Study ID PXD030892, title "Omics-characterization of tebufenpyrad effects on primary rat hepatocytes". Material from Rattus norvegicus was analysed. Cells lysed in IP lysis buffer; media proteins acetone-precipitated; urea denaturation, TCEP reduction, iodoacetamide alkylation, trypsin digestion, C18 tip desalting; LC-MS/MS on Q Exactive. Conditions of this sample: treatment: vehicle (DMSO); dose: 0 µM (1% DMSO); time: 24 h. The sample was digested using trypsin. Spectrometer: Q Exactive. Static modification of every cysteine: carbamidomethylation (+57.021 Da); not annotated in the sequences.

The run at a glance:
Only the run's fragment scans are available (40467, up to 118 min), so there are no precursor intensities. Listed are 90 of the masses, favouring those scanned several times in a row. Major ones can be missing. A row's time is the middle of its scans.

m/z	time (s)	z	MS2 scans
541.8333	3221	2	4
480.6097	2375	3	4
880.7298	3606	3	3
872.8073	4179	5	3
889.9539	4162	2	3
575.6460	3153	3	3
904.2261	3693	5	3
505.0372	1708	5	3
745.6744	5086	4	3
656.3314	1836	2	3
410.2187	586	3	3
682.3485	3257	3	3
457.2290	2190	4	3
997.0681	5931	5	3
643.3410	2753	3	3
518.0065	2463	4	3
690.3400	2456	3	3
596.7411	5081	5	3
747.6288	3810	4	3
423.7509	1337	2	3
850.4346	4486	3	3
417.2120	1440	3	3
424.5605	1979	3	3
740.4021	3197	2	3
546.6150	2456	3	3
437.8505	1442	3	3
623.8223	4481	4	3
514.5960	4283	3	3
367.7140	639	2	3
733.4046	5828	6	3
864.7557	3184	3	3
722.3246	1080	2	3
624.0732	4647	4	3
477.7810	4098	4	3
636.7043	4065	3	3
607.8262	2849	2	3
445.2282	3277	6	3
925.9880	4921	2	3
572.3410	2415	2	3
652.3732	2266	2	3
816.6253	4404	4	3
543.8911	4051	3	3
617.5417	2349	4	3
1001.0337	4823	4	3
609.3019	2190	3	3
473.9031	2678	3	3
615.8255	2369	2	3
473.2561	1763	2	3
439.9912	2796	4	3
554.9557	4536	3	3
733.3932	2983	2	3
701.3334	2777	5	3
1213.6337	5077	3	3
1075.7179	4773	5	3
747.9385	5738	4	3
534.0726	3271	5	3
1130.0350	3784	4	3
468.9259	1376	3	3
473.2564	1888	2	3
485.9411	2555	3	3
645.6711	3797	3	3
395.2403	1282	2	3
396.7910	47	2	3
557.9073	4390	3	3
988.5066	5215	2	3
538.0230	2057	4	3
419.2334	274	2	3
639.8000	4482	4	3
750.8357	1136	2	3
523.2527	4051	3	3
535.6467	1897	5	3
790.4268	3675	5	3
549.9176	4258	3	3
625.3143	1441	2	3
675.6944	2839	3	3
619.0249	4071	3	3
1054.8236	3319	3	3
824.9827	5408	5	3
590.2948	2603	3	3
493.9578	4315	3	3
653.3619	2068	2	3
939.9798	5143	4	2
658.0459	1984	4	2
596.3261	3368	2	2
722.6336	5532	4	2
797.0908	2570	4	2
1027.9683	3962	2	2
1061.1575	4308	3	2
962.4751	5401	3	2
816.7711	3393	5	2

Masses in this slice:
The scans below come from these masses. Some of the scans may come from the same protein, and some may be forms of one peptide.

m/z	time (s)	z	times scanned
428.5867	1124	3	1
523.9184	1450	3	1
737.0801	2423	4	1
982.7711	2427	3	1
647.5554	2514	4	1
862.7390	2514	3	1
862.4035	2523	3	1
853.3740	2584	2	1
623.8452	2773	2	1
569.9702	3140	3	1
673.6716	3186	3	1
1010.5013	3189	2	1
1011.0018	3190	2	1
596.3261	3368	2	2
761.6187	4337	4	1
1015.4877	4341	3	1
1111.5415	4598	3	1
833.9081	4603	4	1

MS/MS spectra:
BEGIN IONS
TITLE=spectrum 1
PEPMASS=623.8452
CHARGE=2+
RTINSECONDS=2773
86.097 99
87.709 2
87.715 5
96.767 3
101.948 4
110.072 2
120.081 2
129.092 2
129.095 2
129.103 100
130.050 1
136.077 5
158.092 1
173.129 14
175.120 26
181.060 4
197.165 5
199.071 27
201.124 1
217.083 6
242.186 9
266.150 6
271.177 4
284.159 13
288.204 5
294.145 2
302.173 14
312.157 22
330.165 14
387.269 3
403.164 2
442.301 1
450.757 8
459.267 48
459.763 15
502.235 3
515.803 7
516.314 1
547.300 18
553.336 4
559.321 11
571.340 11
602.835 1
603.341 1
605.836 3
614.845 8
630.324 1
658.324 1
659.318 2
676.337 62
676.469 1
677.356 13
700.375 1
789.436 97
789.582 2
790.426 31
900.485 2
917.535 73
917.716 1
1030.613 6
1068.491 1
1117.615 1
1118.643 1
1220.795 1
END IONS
Assignments: 86.097 imm(L/I), 789.436 y(6), 917.535 y(7), 676.337 y(5), 459.267 y(7)^2+, 199.071 b(2)-H2O, 175.120 y(1), 312.157 b(3)-H2O, 547.300 y(4), 330.165 b(3), 173.129 int(SI-CO), 302.173 a(3), 571.340 b(5), 559.321 y(9)^2+, 242.186 int(IK), 614.845 precursor-H2O^2+, 450.757 y(7)-NH3^2+, 515.803 y(8)^2+, 217.083 b(2), 1030.613 y(8), 288.204 y(2), 271.177 y(2)-NH3, 553.336 b(5)-H2O, 387.269 y(3), 502.235 int(IECV), 659.318 y(5)-NH3, 900.485 y(7)-NH3, 403.164 int(IEC), 158.092 y(1)-NH3, 201.124 int(SI), 700.375 b(6), 658.324 y(5)-H2O, 442.301 int(SIKI), 130.050 b(1)
Candidates:
1. (+42.01)-SSIKIECVLR (high, 99%)
Protein: Regucalcin (Rgn, Q03336)

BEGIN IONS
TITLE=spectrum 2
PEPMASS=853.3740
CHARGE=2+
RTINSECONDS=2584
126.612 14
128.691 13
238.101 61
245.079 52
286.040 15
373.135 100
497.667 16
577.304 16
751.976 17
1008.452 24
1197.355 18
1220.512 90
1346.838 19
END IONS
Assignments: 373.135 b(3), 1220.512 y(11), 245.079 b(2), 1008.452 y(9)
Candidates:
1. DEQIPDGMCIDVEGK (fairly high, 90%)
Protein: Regucalcin (Rgn, Q03336)

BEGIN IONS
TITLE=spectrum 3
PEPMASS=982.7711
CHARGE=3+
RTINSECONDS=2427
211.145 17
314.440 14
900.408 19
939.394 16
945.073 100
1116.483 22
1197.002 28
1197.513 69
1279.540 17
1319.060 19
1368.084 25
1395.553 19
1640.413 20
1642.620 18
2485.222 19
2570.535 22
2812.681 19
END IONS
Assignments: 1197.513 y(20)^2+ isotope, 1197.002 y(20)^2+, 1368.084 y(23)^2+, 1116.483 y(9), 900.408 y(7), 211.145 b(2), 1279.540 y(10)
Candidates:
1. LPVDKTTSCCFGGKDYSEMYVTCAR at M+1 (low, 60%)
Protein: Regucalcin (Rgn, Q03336), if the peptide is right

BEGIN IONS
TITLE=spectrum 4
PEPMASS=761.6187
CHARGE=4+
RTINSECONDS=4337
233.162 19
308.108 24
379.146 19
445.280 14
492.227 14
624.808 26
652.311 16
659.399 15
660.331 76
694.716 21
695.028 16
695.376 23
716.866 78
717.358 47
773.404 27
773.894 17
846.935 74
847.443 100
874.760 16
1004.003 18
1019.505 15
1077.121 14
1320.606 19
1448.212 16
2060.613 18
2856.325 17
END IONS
Assignments: 847.443 y(14)^2+ isotope, 716.866 y(12)^2+, 660.331 y(11)^2+, 846.935 y(14)^2+, 773.404 y(13)^2+, 624.808 y(10)^2+, 308.108 b(2), 1320.606 b(22)^2+, 379.146 b(3), 1004.003 y(17)^2+, 1448.212 y(24)^2+, 659.399 y(5), 492.227 b(4), 445.280 int(FILA)
Candidates:
1. FCALNWEDQSVFILAMVDEDKKNNR at M+1 (high, 98%)
Protein: Regucalcin (Rgn, Q03336)

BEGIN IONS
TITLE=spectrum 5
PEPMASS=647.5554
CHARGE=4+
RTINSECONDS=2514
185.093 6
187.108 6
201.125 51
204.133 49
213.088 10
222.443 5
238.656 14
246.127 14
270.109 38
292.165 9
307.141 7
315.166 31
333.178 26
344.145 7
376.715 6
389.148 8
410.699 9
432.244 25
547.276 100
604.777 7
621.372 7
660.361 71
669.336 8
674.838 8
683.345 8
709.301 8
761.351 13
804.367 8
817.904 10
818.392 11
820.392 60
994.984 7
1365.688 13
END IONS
Assignments: 547.276 y(5), 660.361 y(6), 820.392 y(7), 201.125 b(2), 204.133 y(2), 270.109 int(PDG), 315.166 y(3)-H2O, 333.178 y(3), 432.244 y(4), 1365.688 b(11), 817.904 b(14)^2+, 213.088 int(PD), 410.699 y(7)^2+, 683.345 b(11)^2+, 674.838 b(11)-NH3^2+, 344.145 int(DVE), 187.108 y(2)-NH3, 185.093 int(PD-CO)
Candidates:
1. TVYKMEKDEQIPDGMCIDVEGK at M+2 (fairly high, 90%)
Protein: Regucalcin (Rgn, Q03336)

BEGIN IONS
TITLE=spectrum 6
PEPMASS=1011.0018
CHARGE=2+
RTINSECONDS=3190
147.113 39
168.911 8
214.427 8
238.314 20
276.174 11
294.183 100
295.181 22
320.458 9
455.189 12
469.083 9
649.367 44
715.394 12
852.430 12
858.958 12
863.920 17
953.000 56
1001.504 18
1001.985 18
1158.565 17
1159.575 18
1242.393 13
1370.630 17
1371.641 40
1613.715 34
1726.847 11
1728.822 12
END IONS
Assignments: 294.183 y(2), 649.367 y(6), 1371.641 b(13) isotope, 147.113 y(1), 1001.504 precursor-NH3^2+, 1159.575 b(11) isotope, 1158.565 b(11), 1370.630 b(13), 455.189 int(PDAGN)
Candidates:
1. DGMSAEGLLRQPDAGNIFK at M+2 (very low, 25%)
2. DGMSAEGLLRQPDAGN(+0.98)IFK at M+1 (very low, 15%)
3. DGMSAEGLLRQ(+0.98)PDAGNIFK at M+1 (very low, 15%)
Protein: Regucalcin (Rgn, Q03336), if the peptide is right

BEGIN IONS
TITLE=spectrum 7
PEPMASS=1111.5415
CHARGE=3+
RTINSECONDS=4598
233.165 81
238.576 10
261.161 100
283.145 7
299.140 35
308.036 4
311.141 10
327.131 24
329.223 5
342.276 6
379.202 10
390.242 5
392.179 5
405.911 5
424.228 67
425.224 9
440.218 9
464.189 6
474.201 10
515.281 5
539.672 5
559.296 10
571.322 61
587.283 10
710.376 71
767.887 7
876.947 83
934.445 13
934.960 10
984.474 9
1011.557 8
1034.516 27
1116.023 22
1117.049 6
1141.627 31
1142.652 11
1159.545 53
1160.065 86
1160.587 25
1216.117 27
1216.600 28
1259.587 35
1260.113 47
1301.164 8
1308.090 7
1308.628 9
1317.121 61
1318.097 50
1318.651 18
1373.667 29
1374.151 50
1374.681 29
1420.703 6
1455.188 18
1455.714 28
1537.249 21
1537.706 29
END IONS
Assignments: 261.161 b(2), 876.947 y(15)^2+, 233.165 a(2), 710.376 y(12)^2+, 424.228 b(3), 571.322 y(10)^2+, 1317.121 y(23)^2+, 1159.545 y(20)^2+, 299.140 int(YY-CO), 1141.627 y(10), 1373.667 y(24)^2+, 1034.516 y(18)^2+, 1216.117 y(21)^2+, 327.131 int(YY), 1116.023 y(19)^2+, 1455.188 y(25)^2+, 934.445 y(16)^2+, 311.141 int(FY), 587.283 b(4), 474.201 int(FYY), 1308.628 y(23)-NH3^2+, 440.218 int(YYI), 767.887 y(13)^2+, 283.145 int(FY-CO), 392.179 int(YID)
Candidates:
1. IFYYIDSLSYTVDAFDYDLPTGQISNRR (fairly high, 90%)
Protein: Regucalcin (Rgn, Q03336)

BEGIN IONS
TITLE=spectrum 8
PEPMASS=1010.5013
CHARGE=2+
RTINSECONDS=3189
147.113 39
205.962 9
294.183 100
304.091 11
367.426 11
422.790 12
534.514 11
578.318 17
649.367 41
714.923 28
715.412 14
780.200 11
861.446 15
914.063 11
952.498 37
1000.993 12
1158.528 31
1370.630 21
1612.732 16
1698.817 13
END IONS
Assignments: 294.183 y(2), 649.367 y(6), 147.113 y(1), 952.498 y(18)^2+, 1370.630 b(13), 578.318 y(5), 1612.732 b(16), 861.446 y(8), 1000.993 precursor-H2O^2+, 304.091 b(3)
Candidates:
1. DGMSAEGLLRQPDAGNIFK at M+1 (fairly high, 90%)
Protein: Regucalcin (Rgn, Q03336)

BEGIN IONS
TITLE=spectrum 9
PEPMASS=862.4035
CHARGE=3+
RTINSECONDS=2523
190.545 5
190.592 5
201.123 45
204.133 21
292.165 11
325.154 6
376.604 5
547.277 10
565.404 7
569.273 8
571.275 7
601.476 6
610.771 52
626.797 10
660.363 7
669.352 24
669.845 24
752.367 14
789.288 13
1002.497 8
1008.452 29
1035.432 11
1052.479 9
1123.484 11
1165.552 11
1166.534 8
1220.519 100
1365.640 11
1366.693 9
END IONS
Assignments: 1220.519 y(11), 610.771 y(11)^2+, 201.123 b(2), 1008.452 y(9), 204.133 y(2), 752.367 b(6), 1123.484 y(10), 292.165 int(YK), 626.797 b(10)^2+, 547.277 y(5), 660.363 y(6)
Candidates:
1. TVYKMEKDEQIPDGMCIDVEGK (fairly high, 90%)
Protein: Regucalcin (Rgn, Q03336)

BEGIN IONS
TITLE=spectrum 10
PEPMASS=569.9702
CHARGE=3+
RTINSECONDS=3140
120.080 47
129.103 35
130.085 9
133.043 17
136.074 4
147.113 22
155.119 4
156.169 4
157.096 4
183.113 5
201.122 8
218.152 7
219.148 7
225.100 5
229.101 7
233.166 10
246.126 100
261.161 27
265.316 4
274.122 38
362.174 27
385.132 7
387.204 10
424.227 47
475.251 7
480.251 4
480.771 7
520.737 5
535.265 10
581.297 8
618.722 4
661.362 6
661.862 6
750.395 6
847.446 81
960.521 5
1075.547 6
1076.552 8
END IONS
Assignments: 246.126 a(2), 847.446 y(7), 424.227 y(7)^2+, 120.080 imm(F), 274.122 b(2), 261.161 int(LF), 362.174 int(FVD), 133.043 a(1), 387.204 b(3), 233.166 int(LF-CO), 535.265 y(4), 201.122 int(TV), 1076.552 y(9) isotope, 480.771 y(8)^2+, 750.395 y(6), 1075.547 y(9), 661.862 y(11)^2+ isotope, 661.362 y(11)^2+, 183.113 int(TV-H2O), 960.521 y(8)
Candidates:
1. CLLFVDIPSKTVCR (high, 99%)
Protein: Regucalcin (Rgn, Q03336)

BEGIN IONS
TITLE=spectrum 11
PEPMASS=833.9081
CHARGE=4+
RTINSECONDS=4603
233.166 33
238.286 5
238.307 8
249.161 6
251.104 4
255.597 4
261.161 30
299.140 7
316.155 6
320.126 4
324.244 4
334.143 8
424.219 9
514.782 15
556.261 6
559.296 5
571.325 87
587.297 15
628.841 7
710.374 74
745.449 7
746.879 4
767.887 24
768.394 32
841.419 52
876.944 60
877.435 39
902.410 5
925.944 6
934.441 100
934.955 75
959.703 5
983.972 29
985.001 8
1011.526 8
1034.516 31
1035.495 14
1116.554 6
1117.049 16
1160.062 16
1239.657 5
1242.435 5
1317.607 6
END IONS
Same neutral mass as scan 7, at another charge and at about the same time. Shared peaks include scan 7's b(3), b(4), y(10)^2+, y(12)^2+, y(13)^2+, y(15)^2+, y(16)^2+ and y(18)^2+.
Assignments: 934.441 y(16)^2+, 571.325 y(10)^2+, 710.374 y(12)^2+, 876.944 y(15)^2+, 841.419 y(14)^2+, 233.166 a(2), 768.394 y(13)^2+ isotope, 1034.516 y(18)^2+, 261.161 b(2), 983.972 y(17)^2+, 767.887 y(13)^2+, 587.297 b(4), 514.782 y(9)^2+, 424.219 b(3), 334.143 int(DAF), 1011.526 y(9)-NH3, 628.841 y(11)^2+, 925.944 y(16)-NH3^2+, 1239.657 y(11)-NH3, 559.296 a(4), 251.104 int(SY)
Candidates:
1. IFYYIDSLSYTVDAFDYDLPTGQISNRR (fairly high, 90%)
Protein: Regucalcin (Rgn, Q03336)

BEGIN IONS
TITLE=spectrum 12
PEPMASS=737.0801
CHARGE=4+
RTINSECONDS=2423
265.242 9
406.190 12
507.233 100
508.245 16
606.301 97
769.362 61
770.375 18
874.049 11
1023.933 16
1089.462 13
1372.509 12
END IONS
Assignments: 507.233 y(4), 606.301 y(5), 769.362 y(6), 406.190 y(3)
Candidates:
1. LPVDKTTSCCFGGKDYSEMYVTCAR (low, 60%)
Protein: Regucalcin (Rgn, Q03336), if the peptide is right

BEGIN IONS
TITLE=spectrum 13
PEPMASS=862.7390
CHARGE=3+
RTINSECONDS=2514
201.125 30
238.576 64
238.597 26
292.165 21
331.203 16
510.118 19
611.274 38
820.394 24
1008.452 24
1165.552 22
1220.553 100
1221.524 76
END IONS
Assignments: 1220.553 y(11), 201.125 b(2), 820.394 y(7), 1008.452 y(9)
Candidates:
1. TVYKMEKDEQIPDGMCIDVEGK at M+1 (low, 60%)
Protein: Regucalcin (Rgn, Q03336), if the peptide is right

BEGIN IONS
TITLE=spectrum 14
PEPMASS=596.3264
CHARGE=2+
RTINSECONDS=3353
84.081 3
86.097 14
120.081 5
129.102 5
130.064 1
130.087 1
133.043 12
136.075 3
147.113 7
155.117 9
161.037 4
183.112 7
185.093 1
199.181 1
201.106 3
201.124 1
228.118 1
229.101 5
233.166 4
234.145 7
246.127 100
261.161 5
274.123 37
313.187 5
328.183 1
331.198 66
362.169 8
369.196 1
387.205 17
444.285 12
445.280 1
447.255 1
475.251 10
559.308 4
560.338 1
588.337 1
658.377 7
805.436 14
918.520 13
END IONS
Compared with scan 10, the neutral mass is about 516.25 Da lighter. Shared peaks include scan 10's b(2) and b(3). Moved by the same mass: scan 10's y(6) to 234.145 (y(2) here), y(7) to 331.198 (y(3) here), y(9) to 559.308 (y(5) here).
Assignments: 246.127 a(2), 331.198 y(3), 274.123 b(2), 387.205 b(3), 805.436 y(7), 86.097 imm(L/I), 918.520 y(8), 133.043 a(1), 444.285 y(4), 362.169 int(FVD), 658.377 y(6), 234.145 y(2), 147.113 y(1), 120.081 imm(F), 313.187 y(3)-H2O, 261.161 int(LF), 129.102 y(1)-H2O, 559.308 y(5), 233.166 int(LF-CO), 84.081 imm(K-NH3), 185.093 int(PS), 369.196 b(3)-H2O, 130.087 y(1)-NH3
Candidates:
1. CLLFVDIPSK (high, 99%)
Protein: Regucalcin (Rgn, Q03336)

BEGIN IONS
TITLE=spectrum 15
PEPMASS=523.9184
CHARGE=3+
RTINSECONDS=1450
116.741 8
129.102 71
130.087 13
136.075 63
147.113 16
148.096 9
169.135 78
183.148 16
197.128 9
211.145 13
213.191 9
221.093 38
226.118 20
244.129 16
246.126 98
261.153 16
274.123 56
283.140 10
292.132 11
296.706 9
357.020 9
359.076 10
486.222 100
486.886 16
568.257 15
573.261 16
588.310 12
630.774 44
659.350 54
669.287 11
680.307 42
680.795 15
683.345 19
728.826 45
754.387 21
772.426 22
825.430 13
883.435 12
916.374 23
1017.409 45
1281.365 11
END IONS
Assignments: 486.222 y(13)^3+, 129.102 y(1)-H2O, 1017.409 y(9), 728.826 y(13)^2+, 630.774 y(11)^2+, 680.307 y(12)^2+, 916.374 y(8), 261.153 y(3), 573.261 y(10)^2+, 183.148 a(2), 244.129 y(3)-NH3, 147.113 y(1), 568.257 y(5), 211.145 b(2), 130.087 y(1)-NH3, 825.430 b(8)-NH3
Candidates:
1. LPVDKTTSCCFGGK (high, 99%)
Protein: Regucalcin (Rgn, Q03336)

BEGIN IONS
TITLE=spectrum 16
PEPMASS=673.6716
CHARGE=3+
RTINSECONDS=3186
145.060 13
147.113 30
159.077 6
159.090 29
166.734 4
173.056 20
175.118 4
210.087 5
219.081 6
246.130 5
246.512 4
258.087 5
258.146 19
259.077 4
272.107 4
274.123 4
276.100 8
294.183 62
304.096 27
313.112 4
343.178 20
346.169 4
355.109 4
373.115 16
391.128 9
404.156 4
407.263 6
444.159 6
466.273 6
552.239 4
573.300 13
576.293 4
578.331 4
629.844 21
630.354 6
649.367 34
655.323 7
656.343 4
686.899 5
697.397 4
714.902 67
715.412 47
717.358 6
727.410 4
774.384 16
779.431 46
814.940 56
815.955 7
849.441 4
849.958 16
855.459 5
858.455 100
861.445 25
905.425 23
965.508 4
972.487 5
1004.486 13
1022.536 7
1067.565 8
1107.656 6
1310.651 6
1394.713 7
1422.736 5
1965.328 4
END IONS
Assignments: 858.455 y(16)^2+, 714.902 y(13)^2+, 294.183 y(2), 814.940 y(15)^2+, 779.431 y(14)^2+, 649.367 y(6), 147.113 y(1), 304.096 b(3), 861.445 y(8), 629.844 y(11)^2+, 173.056 b(2), 373.115 b(4)-H2O, 145.060 a(2), 573.300 y(10)^2+, 391.128 b(4), 276.100 a(3), 159.077 int(SA), 407.263 y(3), 219.081 int(MS), 444.159 b(5)-H2O, 972.487 y(9)-NH3, 849.441 y(16)-H2O^2+, 578.331 y(5)
Candidates:
1. DGMSAEGLLRQPDAGNIFK (high, 99%)
Protein: Regucalcin (Rgn, Q03336)

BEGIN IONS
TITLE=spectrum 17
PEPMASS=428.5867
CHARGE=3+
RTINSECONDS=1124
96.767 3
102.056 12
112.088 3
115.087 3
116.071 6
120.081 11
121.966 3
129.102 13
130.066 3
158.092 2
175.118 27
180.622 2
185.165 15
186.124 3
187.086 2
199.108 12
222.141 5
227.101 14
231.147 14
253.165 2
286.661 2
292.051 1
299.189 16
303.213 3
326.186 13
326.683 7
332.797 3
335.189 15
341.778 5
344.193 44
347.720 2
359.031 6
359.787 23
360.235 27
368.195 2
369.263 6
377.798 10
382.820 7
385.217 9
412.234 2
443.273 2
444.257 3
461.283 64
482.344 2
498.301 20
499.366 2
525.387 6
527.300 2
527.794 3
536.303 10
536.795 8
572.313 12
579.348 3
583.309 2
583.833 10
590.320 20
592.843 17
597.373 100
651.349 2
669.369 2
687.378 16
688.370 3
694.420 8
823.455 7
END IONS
Assignments: 597.373 b(5), 461.283 y(4), 344.193 y(6)^2+, 175.118 y(1), 360.235 y(3), 590.320 y(5), 498.301 int(IRLD), 592.843 y(10)^2+, 687.378 y(6), 299.189 b(5)^2+, 185.165 a(2), 335.189 y(6)-H2O^2+, 227.101 int(PE), 231.147 y(4)^2+, 199.108 int(PE-CO), 102.056 imm(E), 572.313 y(5)-H2O, 583.833 y(10)-H2O^2+, 536.303 y(9)^2+, 385.217 int(RLD), 694.420 b(6), 823.455 b(7), 369.263 b(3), 222.141 y(4)-H2O^2+, 112.088 imm(R-NH3), 303.213 y(2), 186.124 int(GK), 444.257 y(4)-NH3, 527.794 y(9)-NH3^2+, 347.720 b(6)^2+, 158.092 y(1)-NH3, 412.234 b(7)^2+, 527.300 y(9)-H2O^2+, 669.369 y(6)-H2O, 482.344 b(4), 286.661 y(5)-H2O^2+, 180.622 y(3)^2+, 443.273 y(4)-H2O
Candidates:
1. VIRLDPETGKR (high, 99%)
Protein: Regucalcin (Rgn, Q03336)

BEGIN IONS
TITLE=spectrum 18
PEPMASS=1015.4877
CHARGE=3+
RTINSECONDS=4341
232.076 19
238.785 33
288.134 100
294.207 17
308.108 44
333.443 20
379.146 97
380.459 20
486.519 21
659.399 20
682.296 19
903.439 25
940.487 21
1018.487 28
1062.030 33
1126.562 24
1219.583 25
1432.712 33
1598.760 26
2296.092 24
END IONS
Assignments: 379.146 b(3), 308.108 b(2), 1062.030 y(18)^2+, 1432.712 y(12), 1018.487 y(8), 1219.583 y(20)^2+, 1126.562 y(19)^2+, 659.399 y(5), 232.076 int(CA)
Candidates:
1. FCALNWEDQ(+0.98)SVFILAMVDEDKKNNR at M+1 (medium, 65%)
2. FCALNWEDQSVFILAMVDEDKKNNR at M+2 (very low, 15%)
3. FCALNWEDQSVFILAMVDEDKKNN(+0.98)R at M+1 (very low, 5%)
4. FCALNWEDQSVFILAMVDEDKKN(+0.98)NR at M+1 (very low, 5%)
Protein: Regucalcin (Rgn, Q03336)

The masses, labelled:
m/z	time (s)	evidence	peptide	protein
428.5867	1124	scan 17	VIRLDPETGKR	Rgn
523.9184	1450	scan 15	LPVDKTTSCCFGGK	Rgn
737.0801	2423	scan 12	LPVDKTTSCCFGGKDYSEMYVTCAR (uncertain)	Rgn, if the peptide is right
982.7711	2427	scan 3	LPVDKTTSCCFGGKDYSEMYVTCAR at M+1 (uncertain)	Rgn, if the peptide is right
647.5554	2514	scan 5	TVYKMEKDEQIPDGMCIDVEGK at M+2	Rgn
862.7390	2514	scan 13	TVYKMEKDEQIPDGMCIDVEGK at M+1 (uncertain)	Rgn, if the peptide is right
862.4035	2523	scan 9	TVYKMEKDEQIPDGMCIDVEGK	Rgn
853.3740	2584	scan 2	DEQIPDGMCIDVEGK	Rgn
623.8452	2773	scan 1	(+42.01)-SSIKIECVLR	Rgn
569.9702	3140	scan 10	CLLFVDIPSKTVCR	Rgn
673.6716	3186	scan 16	DGMSAEGLLRQPDAGNIFK	Rgn
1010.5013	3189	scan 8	DGMSAEGLLRQPDAGNIFK at M+1	Rgn
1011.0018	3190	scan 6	DGMSAEGLLRQPDAGNIFK at M+2 (only a guess)	Rgn, if the peptide is right
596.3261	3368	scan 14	CLLFVDIPSK	Rgn
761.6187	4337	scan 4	FCALNWEDQSVFILAMVDEDKKNNR at M+1	Rgn
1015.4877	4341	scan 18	FCALNWEDQ(+0.98)SVFILAMVDEDKKNNR at M+1 (uncertain)	Rgn
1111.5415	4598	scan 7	IFYYIDSLSYTVDAFDYDLPTGQISNRR	Rgn
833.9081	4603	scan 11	IFYYIDSLSYTVDAFDYDLPTGQISNRR	Rgn

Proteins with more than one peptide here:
- Scans 1, 2, 4, 5, 7, 8, 9, 10, 11, 14, 15, 16, 17 and 18: 10 peptides of Regucalcin (Rgn, Q03336). These scans cover residues 2-11, 28-41, 77-101, 164-213, 224-234, 240-253 and 265-283 of its 299 residues. Scans 3, 6, 12 and 13 may belong here too.